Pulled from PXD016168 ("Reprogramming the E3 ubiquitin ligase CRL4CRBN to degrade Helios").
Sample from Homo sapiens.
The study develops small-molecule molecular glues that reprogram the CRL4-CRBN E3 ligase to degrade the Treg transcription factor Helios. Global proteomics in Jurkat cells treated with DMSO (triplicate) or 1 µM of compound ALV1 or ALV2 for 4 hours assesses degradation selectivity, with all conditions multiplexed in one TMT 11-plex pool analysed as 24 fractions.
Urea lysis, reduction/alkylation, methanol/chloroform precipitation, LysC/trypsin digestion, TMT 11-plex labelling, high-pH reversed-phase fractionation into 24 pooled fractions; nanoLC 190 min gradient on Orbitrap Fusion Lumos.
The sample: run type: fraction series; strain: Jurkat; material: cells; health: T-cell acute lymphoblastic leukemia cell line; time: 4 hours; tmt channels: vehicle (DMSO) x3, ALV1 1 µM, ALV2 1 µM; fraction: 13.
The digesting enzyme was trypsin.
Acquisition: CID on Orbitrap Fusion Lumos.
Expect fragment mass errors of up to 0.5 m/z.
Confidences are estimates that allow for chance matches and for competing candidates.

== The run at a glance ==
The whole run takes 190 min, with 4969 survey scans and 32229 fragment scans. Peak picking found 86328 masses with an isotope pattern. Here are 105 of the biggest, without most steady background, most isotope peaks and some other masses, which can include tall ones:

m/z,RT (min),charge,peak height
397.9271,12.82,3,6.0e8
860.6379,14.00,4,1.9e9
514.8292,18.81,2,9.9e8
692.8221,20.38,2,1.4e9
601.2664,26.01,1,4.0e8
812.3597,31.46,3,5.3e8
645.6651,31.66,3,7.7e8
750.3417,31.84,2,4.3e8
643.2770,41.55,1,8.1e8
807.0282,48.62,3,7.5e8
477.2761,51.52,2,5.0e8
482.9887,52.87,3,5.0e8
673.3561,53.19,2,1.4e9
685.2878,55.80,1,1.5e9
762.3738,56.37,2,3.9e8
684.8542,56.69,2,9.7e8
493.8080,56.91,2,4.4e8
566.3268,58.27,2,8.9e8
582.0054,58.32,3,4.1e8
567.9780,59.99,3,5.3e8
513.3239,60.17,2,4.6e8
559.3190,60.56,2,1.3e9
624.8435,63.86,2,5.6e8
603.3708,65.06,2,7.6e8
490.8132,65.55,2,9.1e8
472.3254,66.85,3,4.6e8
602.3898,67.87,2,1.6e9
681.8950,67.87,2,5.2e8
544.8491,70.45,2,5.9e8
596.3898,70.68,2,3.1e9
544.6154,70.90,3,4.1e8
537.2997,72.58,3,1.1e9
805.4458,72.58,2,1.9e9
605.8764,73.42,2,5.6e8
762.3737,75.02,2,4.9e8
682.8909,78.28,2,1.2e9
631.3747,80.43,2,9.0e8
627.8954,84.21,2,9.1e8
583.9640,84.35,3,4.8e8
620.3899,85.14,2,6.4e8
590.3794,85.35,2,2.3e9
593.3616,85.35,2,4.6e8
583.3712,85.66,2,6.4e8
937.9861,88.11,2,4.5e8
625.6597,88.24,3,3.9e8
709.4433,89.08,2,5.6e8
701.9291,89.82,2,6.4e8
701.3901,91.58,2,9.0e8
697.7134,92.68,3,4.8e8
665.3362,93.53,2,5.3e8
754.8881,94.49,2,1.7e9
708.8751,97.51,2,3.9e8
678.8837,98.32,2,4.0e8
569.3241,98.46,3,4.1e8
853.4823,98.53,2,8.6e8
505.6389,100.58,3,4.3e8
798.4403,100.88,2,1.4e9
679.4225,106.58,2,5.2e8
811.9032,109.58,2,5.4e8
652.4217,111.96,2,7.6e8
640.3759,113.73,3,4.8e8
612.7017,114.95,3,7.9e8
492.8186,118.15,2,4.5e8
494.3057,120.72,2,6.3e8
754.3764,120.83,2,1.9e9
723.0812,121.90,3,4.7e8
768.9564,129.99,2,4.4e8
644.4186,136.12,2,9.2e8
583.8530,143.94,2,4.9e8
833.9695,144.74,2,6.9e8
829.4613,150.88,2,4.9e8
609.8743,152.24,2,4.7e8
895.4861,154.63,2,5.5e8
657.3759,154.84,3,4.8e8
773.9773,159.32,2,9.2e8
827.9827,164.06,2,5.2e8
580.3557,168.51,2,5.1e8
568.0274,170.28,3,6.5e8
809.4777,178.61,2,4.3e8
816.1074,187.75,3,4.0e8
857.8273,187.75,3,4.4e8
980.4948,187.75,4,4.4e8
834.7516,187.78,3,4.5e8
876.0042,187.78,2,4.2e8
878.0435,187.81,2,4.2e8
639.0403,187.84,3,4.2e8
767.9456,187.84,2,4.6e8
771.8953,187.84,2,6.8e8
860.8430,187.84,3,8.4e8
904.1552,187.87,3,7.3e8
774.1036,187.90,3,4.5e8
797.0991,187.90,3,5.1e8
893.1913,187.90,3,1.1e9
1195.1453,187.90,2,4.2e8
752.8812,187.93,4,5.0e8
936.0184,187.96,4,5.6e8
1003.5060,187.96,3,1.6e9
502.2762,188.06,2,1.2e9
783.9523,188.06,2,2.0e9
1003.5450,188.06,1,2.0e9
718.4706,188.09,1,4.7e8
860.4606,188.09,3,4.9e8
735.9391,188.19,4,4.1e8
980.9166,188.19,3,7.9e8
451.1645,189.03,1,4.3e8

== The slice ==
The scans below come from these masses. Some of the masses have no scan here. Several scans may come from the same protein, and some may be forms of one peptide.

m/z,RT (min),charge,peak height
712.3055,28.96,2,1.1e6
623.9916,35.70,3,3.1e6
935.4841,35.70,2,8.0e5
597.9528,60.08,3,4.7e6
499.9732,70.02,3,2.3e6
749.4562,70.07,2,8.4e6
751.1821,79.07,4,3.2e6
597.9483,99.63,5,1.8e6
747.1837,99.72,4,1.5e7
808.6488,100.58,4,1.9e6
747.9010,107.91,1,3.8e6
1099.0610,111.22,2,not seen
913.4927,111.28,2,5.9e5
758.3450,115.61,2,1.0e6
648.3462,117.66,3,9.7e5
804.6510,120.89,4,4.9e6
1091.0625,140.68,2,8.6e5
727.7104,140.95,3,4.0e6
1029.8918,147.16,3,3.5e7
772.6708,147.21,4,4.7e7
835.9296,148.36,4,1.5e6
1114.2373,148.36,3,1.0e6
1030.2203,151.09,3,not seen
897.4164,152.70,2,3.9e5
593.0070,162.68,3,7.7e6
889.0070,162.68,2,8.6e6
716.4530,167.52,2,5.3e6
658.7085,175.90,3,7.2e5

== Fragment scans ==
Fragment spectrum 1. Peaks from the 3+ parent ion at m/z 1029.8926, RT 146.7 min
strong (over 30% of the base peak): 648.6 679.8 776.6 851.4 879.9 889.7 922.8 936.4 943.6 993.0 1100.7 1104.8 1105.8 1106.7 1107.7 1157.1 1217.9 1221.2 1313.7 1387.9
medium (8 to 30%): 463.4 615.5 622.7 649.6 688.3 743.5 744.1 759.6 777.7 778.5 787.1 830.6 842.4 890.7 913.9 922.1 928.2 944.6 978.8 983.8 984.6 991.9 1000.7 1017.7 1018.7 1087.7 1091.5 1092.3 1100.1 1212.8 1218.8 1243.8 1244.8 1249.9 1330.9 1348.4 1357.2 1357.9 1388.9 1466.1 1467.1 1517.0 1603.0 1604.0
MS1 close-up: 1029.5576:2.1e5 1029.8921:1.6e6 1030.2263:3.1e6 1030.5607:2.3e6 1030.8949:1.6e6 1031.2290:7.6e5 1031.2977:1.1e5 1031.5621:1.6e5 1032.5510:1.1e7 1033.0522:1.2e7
Ions assigned: 463.4 -> y2 | 615.5 -> b4 | 622.7 -> b9²⁺ | 648.6 -> y4 | 649.6 -> y4 M+1 | 679.8 -> b10²⁺ | 743.5 -> b11²⁺ | 759.6 -> y5-NH3 | 776.6 -> y5 | 777.7 -> y5 M+1 | 787.1 -> b12²⁺ | 830.6 -> b6 | 851.4 -> b13²⁺ | 879.9 -> b14²⁺ | 889.7 -> y6 | 890.7 -> y6 M+1 | 936.4 -> b15²⁺ | 943.6 -> b7 | 944.6 -> b7 M+1 | 983.8 -> b16-H2O²⁺ | 991.9 -> y16²⁺ | 993.0 -> b16²⁺ | 1000.7 -> y7-NH3 | 1017.7 -> y7 | 1087.7 -> y8-NH3 | 1100.1 -> b18²⁺ | 1104.8 -> y8 | 1105.8 -> y8 M+1 | 1106.7 -> b8 | 1107.7 -> b8 M+1 | 1217.9 -> y9 | 1218.8 -> y9 M+1 | 1243.8 -> b9 | 1244.8 -> b9 M+1 | 1313.7 -> b22²⁺ | 1330.9 -> y10 | 1357.2 -> b23²⁺ | 1357.9 -> b10 | 1387.9 -> y11 | 1388.9 -> y11 M+1 | 1603.0 -> y13 | 1604.0 -> y13 M+1
Best candidate: [TMT6plex]-SQGLSQLYHNQSQGLLSQLQGQSK[TMT6plex]
Match probability: 0.99
From: Eukaryotic translation initiation factor 4 gamma 2 (EIF4G2, P78344)

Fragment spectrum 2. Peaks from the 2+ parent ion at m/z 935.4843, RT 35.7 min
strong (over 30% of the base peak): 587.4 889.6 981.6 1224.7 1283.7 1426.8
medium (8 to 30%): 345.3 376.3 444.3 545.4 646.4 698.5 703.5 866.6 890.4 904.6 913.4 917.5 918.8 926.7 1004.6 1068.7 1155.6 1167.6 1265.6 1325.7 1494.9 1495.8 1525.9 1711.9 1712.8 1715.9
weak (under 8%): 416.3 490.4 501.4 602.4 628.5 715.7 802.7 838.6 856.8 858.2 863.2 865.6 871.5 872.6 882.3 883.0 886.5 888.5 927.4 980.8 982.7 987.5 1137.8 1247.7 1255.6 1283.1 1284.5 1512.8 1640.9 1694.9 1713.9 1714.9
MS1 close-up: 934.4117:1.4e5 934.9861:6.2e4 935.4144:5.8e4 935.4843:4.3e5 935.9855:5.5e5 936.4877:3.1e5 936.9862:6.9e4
Ions assigned: 345.3 -> b1 | 376.3 -> y1 | 416.3 -> a2 | 444.3 -> b2 | 490.4 -> y2 | 545.4 -> b3 | 587.4 -> y3 | 628.5 -> b4-H2O | 646.4 -> b4 | 698.5 -> y4-NH3 | 703.5 -> b5 | 802.7 -> y5 | 838.6 -> a6 | 866.6 -> b6 | 871.5 -> y6-H2O | 889.6 -> y6 | 926.7 -> p-H2O²⁺ | 981.6 -> b7 | 982.7 -> b7 M+1 | 987.5 -> y7-NH3 | 1004.6 -> y7 | 1068.7 -> b8 | 1155.6 -> b9 | 1167.6 -> y8 | 1224.7 -> y9 | 1255.6 -> a10 | 1265.6 -> b10-H2O | 1283.7 -> b10 | 1284.5 -> b10 M+1 | 1325.7 -> y10 | 1426.8 -> y11 | 1494.9 -> b12 | 1495.8 -> b12 M+1 | 1525.9 -> y12
Best candidate: [TMT6plex]-DVTTGYDSSQPNK[TMT6plex]
Match probability: 0.99
From: Glucose 1,6-bisphosphate synthase (PGM2L1, Q6PCE3)

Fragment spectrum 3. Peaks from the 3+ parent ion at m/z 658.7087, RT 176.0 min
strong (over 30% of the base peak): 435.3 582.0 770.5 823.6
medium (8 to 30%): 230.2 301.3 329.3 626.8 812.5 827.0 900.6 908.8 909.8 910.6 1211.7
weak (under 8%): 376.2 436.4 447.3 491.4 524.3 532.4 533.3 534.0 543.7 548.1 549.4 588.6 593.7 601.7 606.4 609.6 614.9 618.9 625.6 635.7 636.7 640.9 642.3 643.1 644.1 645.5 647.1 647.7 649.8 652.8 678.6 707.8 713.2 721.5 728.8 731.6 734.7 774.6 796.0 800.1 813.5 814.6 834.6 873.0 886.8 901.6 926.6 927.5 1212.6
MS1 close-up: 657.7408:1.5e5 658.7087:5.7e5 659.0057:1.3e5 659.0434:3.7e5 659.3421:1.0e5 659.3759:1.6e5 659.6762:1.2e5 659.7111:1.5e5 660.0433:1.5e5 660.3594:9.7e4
Ions assigned: 301.3 -> a1 | 329.3 -> b1 | 435.3 -> y3 | 436.4 -> y3 M+1 | 532.4 -> y4-H2O | 582.0 -> b6²⁺ | 713.2 -> b8²⁺ | 770.5 -> b9²⁺ | 812.5 -> y6 | 813.5 -> y6 M+1 | 823.6 -> y11²⁺ | 827.0 -> b10²⁺ | 900.6 -> b11²⁺ | 910.6 -> y7-NH3
Best candidate: [TMT6plex]-VPTYK[TMT6plex]DYVDLFR
Match probability: 0.99
From: DNA-dependent protein kinase catalytic subunit (PRKDC, P78527)

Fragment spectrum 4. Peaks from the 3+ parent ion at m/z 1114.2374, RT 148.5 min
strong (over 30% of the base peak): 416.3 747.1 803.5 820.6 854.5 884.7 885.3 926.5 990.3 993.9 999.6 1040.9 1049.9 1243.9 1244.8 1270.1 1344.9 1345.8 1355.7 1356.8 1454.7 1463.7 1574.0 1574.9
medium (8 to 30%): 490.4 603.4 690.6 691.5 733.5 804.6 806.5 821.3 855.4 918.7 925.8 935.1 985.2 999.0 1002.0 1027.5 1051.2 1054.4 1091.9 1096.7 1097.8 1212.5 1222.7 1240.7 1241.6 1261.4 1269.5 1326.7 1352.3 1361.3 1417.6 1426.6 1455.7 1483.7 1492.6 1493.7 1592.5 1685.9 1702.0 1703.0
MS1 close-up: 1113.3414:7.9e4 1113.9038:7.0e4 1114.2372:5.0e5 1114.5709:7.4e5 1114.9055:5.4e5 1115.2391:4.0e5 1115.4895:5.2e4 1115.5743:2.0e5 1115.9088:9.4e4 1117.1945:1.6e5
Ions assigned: 416.3 -> b2 | 490.4 -> y2 | 603.4 -> y3 | 690.6 -> y4 | 747.1 -> b12²⁺ | 803.5 -> y5 | 804.6 -> y5 M+1 | 820.6 -> b13²⁺ | 854.5 -> b6 | 855.4 -> b6 M+1 | 884.7 -> b14²⁺ | 918.7 -> y6 | 935.1 -> b15²⁺ | 993.9 -> y15²⁺ | 999.0 -> b16²⁺ | 1049.9 -> b17²⁺ | 1051.2 -> y16²⁺ | 1091.9 -> y17-H2O²⁺ | 1096.7 -> y8-H2O | 1212.5 -> b20²⁺ | 1222.7 -> b10-H2O | 1240.7 -> b10 | 1241.6 -> b10 M+1 | 1243.9 -> y9 | 1269.5 -> b21²⁺ | 1344.9 -> y10 | 1345.8 -> y10 M+1 | 1355.7 -> b11 | 1356.8 -> b11 M+1 | 1426.6 -> b24²⁺ | 1483.7 -> b25²⁺ | 1574.0 -> y12 | 1574.9 -> y12 M+1 | 1702.0 -> y13 | 1703.0 -> y13 M+1
Best candidate: [TMT6plex]-GEPPEDSLSVDHFQTQTEPVDLSINK[TMT6plex]
Match probability: 0.99
From: Krueppel-like factor 12 (KLF12, Q9Y4X4)

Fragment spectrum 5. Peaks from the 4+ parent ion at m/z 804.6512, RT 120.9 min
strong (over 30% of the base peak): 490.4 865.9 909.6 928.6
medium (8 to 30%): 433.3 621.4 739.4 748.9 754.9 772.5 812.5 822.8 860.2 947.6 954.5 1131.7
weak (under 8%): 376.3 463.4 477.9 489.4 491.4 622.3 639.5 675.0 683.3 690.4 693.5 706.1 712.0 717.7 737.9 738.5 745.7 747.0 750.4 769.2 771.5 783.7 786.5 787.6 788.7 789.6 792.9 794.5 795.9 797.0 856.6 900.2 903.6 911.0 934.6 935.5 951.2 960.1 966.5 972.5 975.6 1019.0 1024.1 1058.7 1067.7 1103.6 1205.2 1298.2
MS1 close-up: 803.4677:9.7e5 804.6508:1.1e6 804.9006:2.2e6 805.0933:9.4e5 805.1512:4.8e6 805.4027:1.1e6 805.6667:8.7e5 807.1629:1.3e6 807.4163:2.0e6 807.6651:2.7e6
Ions assigned: 376.3 -> y1 | 433.3 -> y2 | 490.4 -> y3 | 491.4 -> y3 M+1 | 621.4 -> y4 | 622.3 -> y4 M+1 | 748.9 -> y12²⁺ or b19-H2O³⁺ | 750.4 -> y5 | 754.9 -> b19³⁺ | 812.5 -> b13²⁺ | 822.8 -> b21³⁺ | 865.9 -> b22³⁺ | 909.6 -> b15²⁺ | 928.6 -> b24³⁺ | 934.6 -> b6 | 935.5 -> b6 M+1 | 947.6 -> b25³⁺ | 954.5 -> y7 | 960.1 -> b16²⁺ | 1024.1 -> b17²⁺ | 1067.7 -> b18²⁺ | 1131.7 -> b19²⁺ | 1205.2 -> b20²⁺ | 1298.2 -> b22²⁺
Best candidate: [TMT6plex]-SNQLFN[Deamidated]GHGGHIMPPTQSQFGEMGGK[TMT6plex]
Match probability: 0.80
Not ruled out: [TMT6plex]-SN[Deamidated]QLFNGHGGHIMPPTQSQFGEMGGK[TMT6plex] - 0.10
The fragments leave the site open.
From: Eukaryotic translation initiation factor 4 gamma 2 (EIF4G2, P78344)

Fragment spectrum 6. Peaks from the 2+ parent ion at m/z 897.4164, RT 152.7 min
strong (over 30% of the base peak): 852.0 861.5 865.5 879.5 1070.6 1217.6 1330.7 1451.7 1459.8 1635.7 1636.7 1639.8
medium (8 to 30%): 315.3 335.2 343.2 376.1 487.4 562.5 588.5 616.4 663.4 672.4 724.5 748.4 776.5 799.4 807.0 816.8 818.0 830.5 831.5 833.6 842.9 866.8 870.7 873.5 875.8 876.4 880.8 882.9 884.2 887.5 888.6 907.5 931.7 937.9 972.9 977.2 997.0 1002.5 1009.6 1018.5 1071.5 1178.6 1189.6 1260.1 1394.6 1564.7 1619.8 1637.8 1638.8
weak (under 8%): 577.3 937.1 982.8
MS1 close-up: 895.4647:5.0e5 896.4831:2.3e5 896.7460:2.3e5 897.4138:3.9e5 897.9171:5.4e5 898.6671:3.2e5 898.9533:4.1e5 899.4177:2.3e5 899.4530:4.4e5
Ions assigned: 315.3 -> a1 | 335.2 -> y2 | 343.2 -> b1 | 487.4 -> b3 | 577.3 -> y4 | 616.4 -> b4 | 724.5 -> y5 | 748.4 -> a5 | 776.5 -> b5 | 879.5 -> a6 | 887.5 -> y6 | 888.6 -> p-H2O²⁺ | 907.5 -> b6 | 1018.5 -> y7 | 1070.6 -> b7 | 1071.5 -> b7 M+1 | 1178.6 -> y8 | 1189.6 -> a8 | 1217.6 -> b8 | 1330.7 -> b9 | 1394.6 -> y10 | 1451.7 -> y11 | 1459.8 -> b10 | 1619.8 -> b11
Best candidate: [TMT6plex]-LGSEC[Carbamidomethyl]MYFLEC[Carbamidomethyl]R
Match probability: 0.99
From: E3 ubiquitin-protein ligase RNF14 (RNF14, Q9UBS8)

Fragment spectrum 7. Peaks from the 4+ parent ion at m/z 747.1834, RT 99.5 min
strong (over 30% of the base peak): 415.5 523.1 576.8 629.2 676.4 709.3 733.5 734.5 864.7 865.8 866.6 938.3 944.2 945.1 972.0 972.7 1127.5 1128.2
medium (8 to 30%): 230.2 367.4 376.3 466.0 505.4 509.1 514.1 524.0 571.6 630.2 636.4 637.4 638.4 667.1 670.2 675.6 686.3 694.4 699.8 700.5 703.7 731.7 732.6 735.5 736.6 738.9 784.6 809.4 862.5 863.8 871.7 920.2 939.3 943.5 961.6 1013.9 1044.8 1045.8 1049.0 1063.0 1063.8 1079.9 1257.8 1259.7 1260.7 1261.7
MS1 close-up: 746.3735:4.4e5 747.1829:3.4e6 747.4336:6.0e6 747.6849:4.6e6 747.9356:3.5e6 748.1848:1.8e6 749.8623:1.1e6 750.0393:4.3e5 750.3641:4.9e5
Ions assigned: 367.4 -> y4²⁺ | 376.3 -> y1 | 415.5 -> b3²⁺ | 466.0 -> b4²⁺ | 505.4 -> y2 | 523.1 -> b5²⁺ | 571.6 -> b6²⁺ or y11-H2O³⁺ | 629.2 -> b7²⁺ | 636.4 -> y3 | 686.3 -> y14³⁺ | 700.5 -> b2 | 733.5 -> y4 | 809.4 -> y10²⁺ | 862.5 -> y5 | 865.8 -> y11²⁺ | 943.5 -> y6-H2O | 961.6 -> y6 | 972.0 -> y13²⁺ | 1044.8 -> b5 | 1063.0 -> b13²⁺ | 1127.5 -> b14²⁺ | 1259.7 -> y9
Best candidate: [TMT6plex]-K[TMT6plex]LETNPDIK[TMT6plex]PSNVEPMEK[TMT6plex]
Match probability: 0.99
From: Guanine nucleotide-binding protein-like 3 (GNL3, Q9BVP2)

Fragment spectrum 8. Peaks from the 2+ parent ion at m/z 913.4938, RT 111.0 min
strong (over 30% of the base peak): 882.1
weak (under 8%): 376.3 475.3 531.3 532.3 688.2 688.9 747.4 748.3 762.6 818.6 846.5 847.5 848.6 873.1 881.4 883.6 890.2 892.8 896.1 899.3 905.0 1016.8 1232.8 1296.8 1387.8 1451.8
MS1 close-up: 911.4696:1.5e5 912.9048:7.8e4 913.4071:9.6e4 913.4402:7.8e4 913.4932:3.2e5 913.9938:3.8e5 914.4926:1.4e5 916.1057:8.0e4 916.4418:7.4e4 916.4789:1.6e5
Ions assigned: 376.3 -> y1 | 475.3 -> y2 | 531.3 -> b2 | 747.4 -> b4 | 762.6 -> y5 | 846.5 -> b5
Best candidate: [TMT6plex]-WDSEVM[Oxidation]ASTVVK[TMT6plex]
Match probability: 0.90
From: NAD(P)H-hydrate epimerase (NAXE, Q8NCW5)

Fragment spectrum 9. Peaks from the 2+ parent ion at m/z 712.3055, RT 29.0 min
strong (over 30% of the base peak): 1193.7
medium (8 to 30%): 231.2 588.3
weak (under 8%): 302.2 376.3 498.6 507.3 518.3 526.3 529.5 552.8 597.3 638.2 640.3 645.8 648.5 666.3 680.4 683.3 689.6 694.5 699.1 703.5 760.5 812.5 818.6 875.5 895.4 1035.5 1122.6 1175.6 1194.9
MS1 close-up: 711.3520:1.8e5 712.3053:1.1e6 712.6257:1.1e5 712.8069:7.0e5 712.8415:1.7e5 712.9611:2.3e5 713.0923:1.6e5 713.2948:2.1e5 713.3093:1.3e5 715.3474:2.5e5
Ions assigned: 231.2 -> y2 | 703.5 -> p-H2O²⁺ | 760.5 -> b5 | 875.5 -> b6 | 1035.5 -> b7 | 1122.6 -> b8 | 1175.6 -> b9-H2O | 1193.7 -> b9
Best candidate: [TMT6plex]-AEVC[Carbamidomethyl]ADC[Carbamidomethyl]SAPD
Match probability: 0.99
From: ARF GTPase-activating protein GIT1 (GIT1, Q9Y2X7)

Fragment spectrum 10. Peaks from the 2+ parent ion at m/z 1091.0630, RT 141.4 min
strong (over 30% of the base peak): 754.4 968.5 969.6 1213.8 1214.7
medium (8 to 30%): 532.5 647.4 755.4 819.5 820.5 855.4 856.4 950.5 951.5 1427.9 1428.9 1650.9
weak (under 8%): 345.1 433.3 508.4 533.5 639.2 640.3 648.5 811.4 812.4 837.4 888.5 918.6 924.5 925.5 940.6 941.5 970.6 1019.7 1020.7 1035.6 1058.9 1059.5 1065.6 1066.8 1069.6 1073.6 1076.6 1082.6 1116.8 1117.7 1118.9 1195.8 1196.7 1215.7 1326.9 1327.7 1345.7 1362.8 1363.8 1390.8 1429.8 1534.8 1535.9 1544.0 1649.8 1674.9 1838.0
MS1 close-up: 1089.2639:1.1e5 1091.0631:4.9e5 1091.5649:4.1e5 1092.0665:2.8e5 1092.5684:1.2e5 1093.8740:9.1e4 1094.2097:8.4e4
Ions assigned: 345.1 -> b1 | 433.3 -> y2 | 508.4 -> b2 | 532.5 -> y3 | 533.5 -> y3 M+1 | 639.2 -> b3 | 640.3 -> b3 M+1 | 647.4 -> y4 | 648.5 -> y4 M+1 | 754.4 -> b4 | 755.4 -> b4 M+1 | 819.5 -> y6 | 837.4 -> b5-H2O | 855.4 -> b5 | 918.6 -> y7 | 940.6 -> a6 | 950.5 -> b6-H2O | 951.5 -> b6-NH3 | 968.5 -> b6 | 1019.7 -> y8 | 1065.6 -> b7 | 1116.8 -> y9 | 1117.7 -> y9 M+1 | 1195.8 -> y10-H2O | 1196.7 -> y10-NH3 | 1213.8 -> y10 | 1326.9 -> y11 | 1345.7 -> b10-NH3 | 1362.8 -> b10 | 1427.9 -> y12 | 1534.8 -> b12 | 1649.8 -> b13
Best candidate: [TMT6plex]-DYMDTLPPTVGDDVGK[TMT6plex]
Match probability: 0.99
From: Cleavage and polyadenylation specificity factor subunit 6 (CPSF6, Q16630)

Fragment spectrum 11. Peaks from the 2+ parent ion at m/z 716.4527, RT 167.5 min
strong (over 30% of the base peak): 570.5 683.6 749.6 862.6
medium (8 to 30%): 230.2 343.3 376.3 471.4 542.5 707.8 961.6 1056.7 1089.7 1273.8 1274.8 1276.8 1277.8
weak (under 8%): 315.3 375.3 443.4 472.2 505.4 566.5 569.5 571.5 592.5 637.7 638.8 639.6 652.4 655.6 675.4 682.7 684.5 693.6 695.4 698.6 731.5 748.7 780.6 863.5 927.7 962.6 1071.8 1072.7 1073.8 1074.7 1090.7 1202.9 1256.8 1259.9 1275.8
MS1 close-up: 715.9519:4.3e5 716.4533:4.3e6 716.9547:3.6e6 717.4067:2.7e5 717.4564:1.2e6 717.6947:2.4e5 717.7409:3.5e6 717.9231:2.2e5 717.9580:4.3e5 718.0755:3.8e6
Ions assigned: 315.3 -> a1 | 343.3 -> b1 | 376.3 -> y1 | 443.4 -> a2 | 471.4 -> b2 | 472.2 -> b2 M+1 | 505.4 -> y2 | 542.5 -> a3 | 570.5 -> b3 | 571.5 -> b3 M+1 | 652.4 -> y3 | 655.6 -> a4 | 683.6 -> b4 | 684.5 -> b4 M+1 | 707.8 -> p-H2O²⁺ | 731.5 -> y4-H2O | 749.6 -> y4 | 780.6 -> b5 | 862.6 -> y5 | 863.5 -> y5 M+1 | 927.7 -> b6 | 961.6 -> y6 | 962.6 -> y6 M+1 | 1056.7 -> b7 | 1071.8 -> y7-H2O | 1072.7 -> y7-NH3 | 1073.8 -> y7-NH3 M+1 | 1089.7 -> y7 | 1090.7 -> y7 M+1
Best candidate: [TMT6plex]-LQVLPFEK[TMT6plex]
Match probability: 0.99
From: Mdm2-binding protein (MTBP, Q96DY7)

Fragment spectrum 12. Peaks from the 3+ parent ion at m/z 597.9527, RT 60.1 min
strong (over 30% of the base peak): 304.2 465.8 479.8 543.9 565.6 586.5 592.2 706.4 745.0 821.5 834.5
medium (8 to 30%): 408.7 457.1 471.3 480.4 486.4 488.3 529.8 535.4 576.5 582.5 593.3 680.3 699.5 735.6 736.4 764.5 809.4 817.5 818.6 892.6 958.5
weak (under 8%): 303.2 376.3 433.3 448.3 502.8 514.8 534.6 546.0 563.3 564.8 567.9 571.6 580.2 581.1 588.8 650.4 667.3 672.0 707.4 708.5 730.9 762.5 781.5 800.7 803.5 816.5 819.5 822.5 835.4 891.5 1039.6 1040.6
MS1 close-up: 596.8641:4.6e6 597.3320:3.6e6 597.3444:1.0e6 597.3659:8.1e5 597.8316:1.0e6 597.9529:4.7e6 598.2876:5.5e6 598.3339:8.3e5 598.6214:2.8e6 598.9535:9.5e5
Ions assigned: 304.2 -> y2 | 408.7 -> y6-H2O²⁺ | 433.3 -> y3 | 479.8 -> b6²⁺ | 486.4 -> y7²⁺ | 514.8 -> y8²⁺ | 535.4 -> a2 | 543.9 -> b7²⁺ | 563.3 -> b2 | 592.2 -> p-H2O³⁺ | 593.3 -> y4 | 650.4 -> b3 | 680.3 -> b9²⁺ | 699.5 -> y11-H2O²⁺ | 706.4 -> y5 | 707.4 -> y5 M+1 | 745.0 -> b10²⁺ | 764.5 -> b4 | 803.5 -> b5-H2O | 809.4 -> b11²⁺ | 816.5 -> y6-H2O | 821.5 -> b5 | 822.5 -> b5 M+1 | 834.5 -> y6 | 835.4 -> y6 M+1 | 958.5 -> b6
Best candidate: [TMT6plex]-FWSNGHQLC[Carbamidomethyl]EER
Match probability: 0.99
From: Nonsense-mediated mRNA decay factor SMG8 (SMG8, Q8ND04)

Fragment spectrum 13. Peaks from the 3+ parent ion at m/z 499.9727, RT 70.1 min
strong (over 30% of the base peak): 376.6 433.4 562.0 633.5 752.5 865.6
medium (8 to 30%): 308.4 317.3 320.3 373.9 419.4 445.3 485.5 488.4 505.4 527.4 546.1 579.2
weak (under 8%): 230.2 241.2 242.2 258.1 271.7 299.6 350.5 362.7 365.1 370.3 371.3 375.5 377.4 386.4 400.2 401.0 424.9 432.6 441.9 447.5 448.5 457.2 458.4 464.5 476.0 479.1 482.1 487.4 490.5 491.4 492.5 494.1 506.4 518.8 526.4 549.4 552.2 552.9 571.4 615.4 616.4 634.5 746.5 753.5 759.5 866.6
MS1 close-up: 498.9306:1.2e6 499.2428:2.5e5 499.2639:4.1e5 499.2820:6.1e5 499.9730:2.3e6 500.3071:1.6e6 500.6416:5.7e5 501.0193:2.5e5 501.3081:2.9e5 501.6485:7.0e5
Ions assigned: 317.3 -> y3²⁺ | 320.3 -> b4²⁺ | 373.9 -> y4²⁺ | 376.6 -> b5²⁺ or y1 | 433.4 -> b6²⁺ | 445.3 -> b2 | 487.4 -> y2-H2O | 488.4 -> b7-H2O²⁺ or y2-NH3 | 505.4 -> y2 | 506.4 -> y2 M+1 | 527.4 -> y7²⁺ | 562.0 -> b8²⁺ | 615.4 -> y3-H2O | 616.4 -> y3-NH3 | 633.5 -> y3 | 634.5 -> y3 M+1 | 746.5 -> y4 | 752.5 -> b5 | 753.5 -> b5 M+1 | 865.6 -> b6 | 866.6 -> b6 M+1
Best candidate: [TMT6plex]-TNPPLIQEK[TMT6plex]
Match probability: 0.99
From: Eukaryotic translation initiation factor 4 gamma 2 (EIF4G2, P78344)

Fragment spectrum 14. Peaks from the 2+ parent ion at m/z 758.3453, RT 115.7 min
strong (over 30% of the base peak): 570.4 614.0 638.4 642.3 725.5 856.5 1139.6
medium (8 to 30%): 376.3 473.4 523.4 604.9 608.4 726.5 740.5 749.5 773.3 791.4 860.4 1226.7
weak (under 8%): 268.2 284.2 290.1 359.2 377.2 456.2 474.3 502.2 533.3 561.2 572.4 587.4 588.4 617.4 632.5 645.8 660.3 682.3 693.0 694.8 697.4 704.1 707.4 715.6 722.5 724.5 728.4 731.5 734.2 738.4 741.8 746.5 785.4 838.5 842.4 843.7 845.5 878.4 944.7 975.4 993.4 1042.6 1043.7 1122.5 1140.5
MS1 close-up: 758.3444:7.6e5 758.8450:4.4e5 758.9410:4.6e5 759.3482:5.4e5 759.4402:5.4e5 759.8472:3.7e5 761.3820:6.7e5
Ions assigned: 290.1 -> b2 | 359.2 -> b3-H2O | 376.3 -> y1 | 377.2 -> b3 | 456.2 -> b4-H2O | 474.3 -> b4 | 523.4 -> y2 | 570.4 -> y7²⁺ | 604.9 -> y8-H2O²⁺ | 614.0 -> y8²⁺ | 638.4 -> y3 | 642.3 -> b5-H2O | 660.3 -> b5 | 707.4 -> y4-H2O | 725.5 -> y4 | 726.5 -> y4 M+1 | 749.5 -> p-H2O²⁺ | 773.3 -> b6-H2O | 791.4 -> b6 | 838.5 -> y5-H2O | 856.5 -> y5 | 860.4 -> b7-H2O | 878.4 -> b7 | 975.4 -> b8-H2O | 993.4 -> b8 | 1042.6 -> y6 | 1122.5 -> b9-H2O | 1139.6 -> y7 | 1140.5 -> b9 | 1226.7 -> y8
Best candidate: EC[Carbamidomethyl]SPWMSDFK[TMT6plex]
Match probability: 0.99
From: DNA-dependent protein kinase catalytic subunit (PRKDC, P78527)

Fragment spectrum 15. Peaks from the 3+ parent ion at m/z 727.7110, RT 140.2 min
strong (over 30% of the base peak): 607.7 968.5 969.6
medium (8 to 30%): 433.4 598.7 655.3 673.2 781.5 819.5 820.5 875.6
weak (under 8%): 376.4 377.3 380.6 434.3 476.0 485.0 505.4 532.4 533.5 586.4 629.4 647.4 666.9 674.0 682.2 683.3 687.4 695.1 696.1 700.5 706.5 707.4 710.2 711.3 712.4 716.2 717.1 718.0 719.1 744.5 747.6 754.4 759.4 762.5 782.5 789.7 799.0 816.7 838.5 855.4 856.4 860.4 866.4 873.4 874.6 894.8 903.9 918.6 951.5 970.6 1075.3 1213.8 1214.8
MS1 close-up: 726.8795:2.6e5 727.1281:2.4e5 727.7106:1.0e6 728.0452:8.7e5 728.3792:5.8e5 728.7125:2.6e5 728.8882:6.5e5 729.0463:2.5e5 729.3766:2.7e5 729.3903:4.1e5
Same neutral mass as scan 10, in a different charge state. Shared peaks include scan 10's b5, b6, y2, y3, y6 and y10.
Ions assigned: 376.4 -> y1 | 433.4 -> y2 | 434.3 -> y2 M+1 | 532.4 -> y3 | 598.7 -> y10-H2O²⁺ or y10-NH3²⁺ | 607.7 -> y10²⁺ | 629.4 -> y4-H2O | 655.3 -> y11-H2O²⁺ or y11-NH3²⁺ | 673.2 -> b10-H2O²⁺ | 762.5 -> y5 | 819.5 -> y6 | 855.4 -> b5 | 856.4 -> b5 M+1 | 968.5 -> b6 | 1213.8 -> y10
Best candidate: [TMT6plex]-DYMDTLPPTVGDDVGK[TMT6plex]
Match probability: 0.99
From: Cleavage and polyadenylation specificity factor subunit 6 (CPSF6, Q16630)

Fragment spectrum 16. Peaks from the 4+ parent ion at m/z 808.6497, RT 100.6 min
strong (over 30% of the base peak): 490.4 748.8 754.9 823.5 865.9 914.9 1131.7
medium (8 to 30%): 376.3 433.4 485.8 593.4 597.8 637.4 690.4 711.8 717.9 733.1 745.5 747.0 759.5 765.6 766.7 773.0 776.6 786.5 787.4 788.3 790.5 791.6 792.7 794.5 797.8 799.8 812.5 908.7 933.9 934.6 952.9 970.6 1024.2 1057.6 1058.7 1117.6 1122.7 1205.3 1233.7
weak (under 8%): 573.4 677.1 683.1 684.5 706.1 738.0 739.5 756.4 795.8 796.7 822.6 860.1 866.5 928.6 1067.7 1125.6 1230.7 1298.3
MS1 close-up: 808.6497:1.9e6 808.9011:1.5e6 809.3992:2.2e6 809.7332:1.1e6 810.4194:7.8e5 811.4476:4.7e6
Ions assigned: 376.3 -> y1 | 433.4 -> y2 | 485.8 -> y7²⁺ | 490.4 -> y3 | 593.4 -> b9²⁺ or y9²⁺ | 637.4 -> y4 | 690.4 -> b11²⁺ | 747.0 -> b12²⁺ | 754.9 -> b19³⁺ | 756.4 -> y12²⁺ | 812.5 -> b13²⁺ | 823.5 -> y6 | 865.9 -> b22³⁺ | 914.9 -> b23³⁺ | 934.6 -> b6 | 970.6 -> y7 | 1024.2 -> y17²⁺ or b17²⁺ | 1067.7 -> b18²⁺ | 1122.7 -> b19-H2O²⁺ | 1131.7 -> b19²⁺ | 1205.3 -> b20²⁺ | 1233.7 -> b21²⁺ | 1298.3 -> b22²⁺
Best candidate: [TMT6plex]-SNQLFN[Deamidated]GHGGHIMPPTQSQFGEM[Oxidation]GGK[TMT6plex]
Match probability: 0.75
Not ruled out: [TMT6plex]-SN[Deamidated]QLFNGHGGHIMPPTQSQFGEM[Oxidation]GGK[TMT6plex] - 0.10
The fragments leave the site open.
From: Eukaryotic translation initiation factor 4 gamma 2 (EIF4G2, P78344)

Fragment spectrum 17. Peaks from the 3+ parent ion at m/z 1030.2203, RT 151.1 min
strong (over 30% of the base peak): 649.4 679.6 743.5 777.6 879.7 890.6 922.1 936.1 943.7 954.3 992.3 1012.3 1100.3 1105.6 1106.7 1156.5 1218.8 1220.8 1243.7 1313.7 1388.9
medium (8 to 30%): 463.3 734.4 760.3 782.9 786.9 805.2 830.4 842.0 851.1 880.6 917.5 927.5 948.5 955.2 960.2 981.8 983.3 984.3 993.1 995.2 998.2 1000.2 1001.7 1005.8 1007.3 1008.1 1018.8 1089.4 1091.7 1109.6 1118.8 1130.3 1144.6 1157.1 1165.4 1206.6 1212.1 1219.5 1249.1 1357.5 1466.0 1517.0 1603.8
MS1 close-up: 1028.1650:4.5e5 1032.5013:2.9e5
Compared with scan 1, the neutral mass is about 0.98 Da heavier. Recurring here: that scan's b13²⁺, b14²⁺, b15²⁺, b18²⁺, b22²⁺, b23²⁺, y2 and y16²⁺.
Ions assigned: 463.3 -> y2 | 649.4 -> y4 | 679.6 -> b10²⁺ | 743.5 -> b11²⁺ | 777.6 -> y5 | 786.9 -> b12²⁺ | 830.4 -> b6 | 842.0 -> b13-H2O²⁺ | 851.1 -> b13²⁺ | 879.7 -> b14²⁺ | 890.6 -> y6 | 936.1 -> b15²⁺ | 943.7 -> b7 | 992.3 -> y16²⁺ | 1001.7 -> y7-NH3 | 1100.3 -> b18²⁺ | 1105.6 -> y8 | 1130.3 -> y18²⁺ | 1156.5 -> b19²⁺ | 1218.8 -> y9 | 1220.8 -> b20²⁺ | 1243.7 -> b9 | 1249.1 -> b21²⁺ | 1313.7 -> b22²⁺ | 1357.5 -> b23²⁺ | 1388.9 -> y11 | 1517.0 -> y12
Best candidate: [TMT6plex]-SQGLSQLYHNQSQGLLSQLQGQ[Deamidated]SK[TMT6plex]
Match probability: 0.98
From: Eukaryotic translation initiation factor 4 gamma 2 (EIF4G2, P78344)

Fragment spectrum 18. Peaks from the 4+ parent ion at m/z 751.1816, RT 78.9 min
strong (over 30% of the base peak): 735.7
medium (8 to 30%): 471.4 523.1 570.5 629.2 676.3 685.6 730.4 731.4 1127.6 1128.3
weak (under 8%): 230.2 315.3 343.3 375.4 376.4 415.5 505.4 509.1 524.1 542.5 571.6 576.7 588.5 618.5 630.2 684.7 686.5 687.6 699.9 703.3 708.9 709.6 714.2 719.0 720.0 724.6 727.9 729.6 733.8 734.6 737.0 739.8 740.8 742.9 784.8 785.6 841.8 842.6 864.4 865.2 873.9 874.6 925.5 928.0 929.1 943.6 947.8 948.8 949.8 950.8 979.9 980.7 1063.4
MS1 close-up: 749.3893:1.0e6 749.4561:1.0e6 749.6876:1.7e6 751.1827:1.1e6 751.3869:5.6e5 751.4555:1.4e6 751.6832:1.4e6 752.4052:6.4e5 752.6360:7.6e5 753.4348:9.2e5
Against scan 7, the neutral mass is about 15.99 Da heavier. The peaks in common include that scan's b5²⁺, b14²⁺ and y2. Moved by the same mass, divided by the ion's charge: that scan's y4²⁺ to 375.4.
Ions assigned: 375.4 -> y4²⁺ | 505.4 -> y2 | 523.1 -> b5²⁺ | 570.5 -> b9-H2O³⁺ | 629.2 -> b7²⁺ or y9-H2O²⁺ | 685.6 -> b8²⁺ or y14-H2O³⁺ | 731.4 -> y4-H2O | 1127.6 -> b14²⁺
Best candidate: [TMT6plex]-K[TMT6plex]LETNPDIK[TMT6plex]PSNVEPM[Oxidation]EK[TMT6plex]
Match probability: 0.95
From: Guanine nucleotide-binding protein-like 3 (GNL3, Q9BVP2)

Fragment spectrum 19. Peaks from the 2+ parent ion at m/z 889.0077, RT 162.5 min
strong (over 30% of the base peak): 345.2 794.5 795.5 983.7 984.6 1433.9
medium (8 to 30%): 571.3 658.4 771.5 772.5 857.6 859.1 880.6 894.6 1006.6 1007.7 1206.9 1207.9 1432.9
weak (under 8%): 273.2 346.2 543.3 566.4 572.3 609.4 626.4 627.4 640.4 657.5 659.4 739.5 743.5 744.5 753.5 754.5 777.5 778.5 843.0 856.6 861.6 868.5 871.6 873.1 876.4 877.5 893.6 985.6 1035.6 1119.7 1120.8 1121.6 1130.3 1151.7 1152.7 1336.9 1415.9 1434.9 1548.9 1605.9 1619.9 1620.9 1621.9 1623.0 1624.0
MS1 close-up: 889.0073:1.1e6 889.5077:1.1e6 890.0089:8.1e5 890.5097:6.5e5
Ions assigned: 345.2 -> b1 | 543.3 -> a3 | 571.3 -> b3 | 572.3 -> b3 M+1 | 609.4 -> y6-NH3 | 626.4 -> y6 | 640.4 -> b4-H2O | 658.4 -> b4 | 659.4 -> b4 M+1 | 743.5 -> a5 | 753.5 -> b5-H2O | 771.5 -> b5 | 777.5 -> y8-NH3 | 778.5 -> y8-NH3 M+1 | 794.5 -> y8 | 856.6 -> a6 | 893.6 -> y9 | 983.7 -> b7 | 1006.6 -> y10 | 1119.7 -> y11 | 1151.7 -> b9 | 1206.9 -> y12 | 1415.9 -> y14-NH3 | 1432.9 -> y14
Best candidate: [TMT6plex]-DPESLLVPAPLSGPR
Match probability: 0.99
From: Nonsense-mediated mRNA decay factor SMG8 (SMG8, Q8ND04)

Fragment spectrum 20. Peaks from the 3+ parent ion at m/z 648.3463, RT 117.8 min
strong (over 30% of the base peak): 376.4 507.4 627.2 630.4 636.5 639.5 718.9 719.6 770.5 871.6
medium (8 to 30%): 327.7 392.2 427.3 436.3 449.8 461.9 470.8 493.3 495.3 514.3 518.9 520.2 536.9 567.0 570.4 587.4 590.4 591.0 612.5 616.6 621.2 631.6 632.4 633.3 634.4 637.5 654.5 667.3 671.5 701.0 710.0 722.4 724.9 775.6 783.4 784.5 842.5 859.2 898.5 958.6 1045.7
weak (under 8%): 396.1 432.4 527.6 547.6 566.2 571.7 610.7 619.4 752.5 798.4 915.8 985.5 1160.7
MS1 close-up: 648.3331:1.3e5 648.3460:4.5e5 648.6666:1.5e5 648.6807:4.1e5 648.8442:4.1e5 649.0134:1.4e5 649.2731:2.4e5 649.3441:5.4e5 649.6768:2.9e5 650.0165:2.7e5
Ions assigned: 327.7 -> y3²⁺ | 376.4 -> y1 | 427.3 -> b6-H2O²⁺ | 436.3 -> b6²⁺ | 449.8 -> y5²⁺ | 470.8 -> b7-H2O²⁺ | 493.3 -> y6²⁺ | 507.4 -> y2 | 514.3 -> b8-H2O²⁺ | 536.9 -> y7²⁺ | 570.4 -> b3 | 587.4 -> y8²⁺ | 654.5 -> y3 or b4-NH3 | 671.5 -> b4 | 710.0 -> b11-H2O²⁺ | 718.9 -> b11²⁺ | 752.5 -> b5-H2O | 770.5 -> b5 | 775.6 -> b12-H2O²⁺ | 783.4 -> y4 | 784.5 -> b12²⁺ | 871.6 -> b6 | 898.5 -> y5 | 958.6 -> b7 | 985.5 -> y6 | 1045.7 -> b8 | 1160.7 -> b9
Best candidate: [TMT6plex]-NLLTVTSSDEM[Oxidation]MK[TMT6plex]
Match probability: 0.99
From: DNA-dependent protein kinase catalytic subunit (PRKDC, P78527)

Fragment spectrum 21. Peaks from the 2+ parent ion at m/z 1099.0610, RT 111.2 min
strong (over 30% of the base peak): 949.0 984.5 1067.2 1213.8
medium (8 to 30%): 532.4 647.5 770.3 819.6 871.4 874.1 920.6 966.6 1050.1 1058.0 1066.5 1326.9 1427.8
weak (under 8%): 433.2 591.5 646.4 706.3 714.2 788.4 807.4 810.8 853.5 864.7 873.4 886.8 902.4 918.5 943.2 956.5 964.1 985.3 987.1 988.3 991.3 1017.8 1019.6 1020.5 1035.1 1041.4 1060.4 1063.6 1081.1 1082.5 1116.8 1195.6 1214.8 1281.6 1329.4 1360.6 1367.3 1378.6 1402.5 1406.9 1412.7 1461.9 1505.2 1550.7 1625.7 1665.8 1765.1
Against scan 10, the neutral mass is about 16.00 Da heavier. The peaks in common include scan 10's y4, y6, y7, y8, y9, y10, y11 and y12. Moved by the same mass: that scan's b4 to 770.3, b5 to 871.4, b6 to 984.5, b10 to 1378.6, b12 to 1550.7.
Ions assigned: 433.2 -> y2 | 532.4 -> y3 | 647.5 -> y4 | 770.3 -> b4 | 819.6 -> y6 | 853.5 -> b5-H2O | 871.4 -> b5 | 918.5 -> y7 | 956.5 -> a6 | 966.6 -> b6-H2O | 984.5 -> b6 | 1019.6 -> y8 | 1063.6 -> b7-H2O | 1116.8 -> y9 | 1195.6 -> y10-H2O | 1213.8 -> y10 | 1214.8 -> y10 M+1 | 1326.9 -> y11 | 1360.6 -> b10-H2O | 1378.6 -> b10 | 1427.8 -> y12 | 1550.7 -> b12 | 1665.8 -> b13 | 1765.1 -> b14
Best candidate: [TMT6plex]-DYM[Oxidation]DTLPPTVGDDVGK[TMT6plex]
Match probability: 0.99
From: Cleavage and polyadenylation specificity factor subunit 6 (CPSF6, Q16630)

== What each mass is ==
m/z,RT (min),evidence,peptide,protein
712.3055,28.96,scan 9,[TMT6plex]-AEVC[Carbamidomethyl]ADC[Carbamidomethyl]SAPD,GIT1
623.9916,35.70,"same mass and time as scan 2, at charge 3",[TMT6plex]-DVTTGYDSSQPNK[TMT6plex],PGM2L1
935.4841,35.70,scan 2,[TMT6plex]-DVTTGYDSSQPNK[TMT6plex],PGM2L1
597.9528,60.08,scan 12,[TMT6plex]-FWSNGHQLC[Carbamidomethyl]EER,SMG8
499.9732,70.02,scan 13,[TMT6plex]-TNPPLIQEK[TMT6plex],EIF4G2
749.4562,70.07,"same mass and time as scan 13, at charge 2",[TMT6plex]-TNPPLIQEK[TMT6plex],EIF4G2
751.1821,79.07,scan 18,[TMT6plex]-K[TMT6plex]LETNPDIK[TMT6plex]PSNVEPM[Oxidation]EK[TMT6plex],GNL3
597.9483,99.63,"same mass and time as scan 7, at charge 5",[TMT6plex]-K[TMT6plex]LETNPDIK[TMT6plex]PSNVEPMEK[TMT6plex],GNL3
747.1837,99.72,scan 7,[TMT6plex]-K[TMT6plex]LETNPDIK[TMT6plex]PSNVEPMEK[TMT6plex],GNL3
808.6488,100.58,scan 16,[TMT6plex]-SNQLFN[Deamidated]GHGGHIMPPTQSQFGEM[Oxidation]GGK[TMT6plex] (site uncertain),EIF4G2
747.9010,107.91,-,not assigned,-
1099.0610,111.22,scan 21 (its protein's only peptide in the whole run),[TMT6plex]-DYM[Oxidation]DTLPPTVGDDVGK[TMT6plex],CPSF6 (rests on one peptide)
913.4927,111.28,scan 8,[TMT6plex]-WDSEVM[Oxidation]ASTVVK[TMT6plex],NAXE
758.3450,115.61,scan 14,EC[Carbamidomethyl]SPWMSDFK[TMT6plex],PRKDC
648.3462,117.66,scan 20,[TMT6plex]-NLLTVTSSDEM[Oxidation]MK[TMT6plex],PRKDC
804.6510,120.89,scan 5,[TMT6plex]-SNQLFN[Deamidated]GHGGHIMPPTQSQFGEMGGK[TMT6plex] (site uncertain),EIF4G2
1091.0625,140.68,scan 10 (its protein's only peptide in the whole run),[TMT6plex]-DYMDTLPPTVGDDVGK[TMT6plex],CPSF6 (rests on one peptide)
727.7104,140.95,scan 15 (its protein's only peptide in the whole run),[TMT6plex]-DYMDTLPPTVGDDVGK[TMT6plex],CPSF6 (rests on one peptide)
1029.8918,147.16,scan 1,[TMT6plex]-SQGLSQLYHNQSQGLLSQLQGQSK[TMT6plex],EIF4G2
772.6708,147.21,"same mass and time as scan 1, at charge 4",[TMT6plex]-SQGLSQLYHNQSQGLLSQLQGQSK[TMT6plex],EIF4G2
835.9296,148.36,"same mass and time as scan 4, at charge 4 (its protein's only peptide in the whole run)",[TMT6plex]-GEPPEDSLSVDHFQTQTEPVDLSINK[TMT6plex],KLF12 (rests on one peptide)
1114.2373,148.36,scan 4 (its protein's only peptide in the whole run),[TMT6plex]-GEPPEDSLSVDHFQTQTEPVDLSINK[TMT6plex],KLF12 (rests on one peptide)
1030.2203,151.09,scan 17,[TMT6plex]-SQGLSQLYHNQSQGLLSQLQGQ[Deamidated]SK[TMT6plex],EIF4G2
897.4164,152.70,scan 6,[TMT6plex]-LGSEC[Carbamidomethyl]MYFLEC[Carbamidomethyl]R,RNF14
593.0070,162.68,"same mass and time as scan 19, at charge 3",[TMT6plex]-DPESLLVPAPLSGPR,SMG8
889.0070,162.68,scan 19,[TMT6plex]-DPESLLVPAPLSGPR,SMG8
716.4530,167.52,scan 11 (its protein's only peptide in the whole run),[TMT6plex]-LQVLPFEK[TMT6plex],MTBP (rests on one peptide)
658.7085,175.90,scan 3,[TMT6plex]-VPTYK[TMT6plex]DYVDLFR,PRKDC

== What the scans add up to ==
- Scans 1, 5, 13, 16 and 17: 3 peptides of Eukaryotic translation initiation factor 4 gamma 2 (EIF4G2, P78344). These scans cover residues 403-428, 432-455 and 521-529 of its 907 residues.
- Scans 3, 14 and 20: 3 peptides of DNA-dependent protein kinase catalytic subunit (PRKDC, P78527). These scans cover residues 521-532, 869-881 and 3682-3691 of its 4128 residues.
- Scans 12 and 19: 2 peptides of Nonsense-mediated mRNA decay factor SMG8 (SMG8, Q8ND04). These scans cover residues 363-377 and 558-569 of its 991 residues.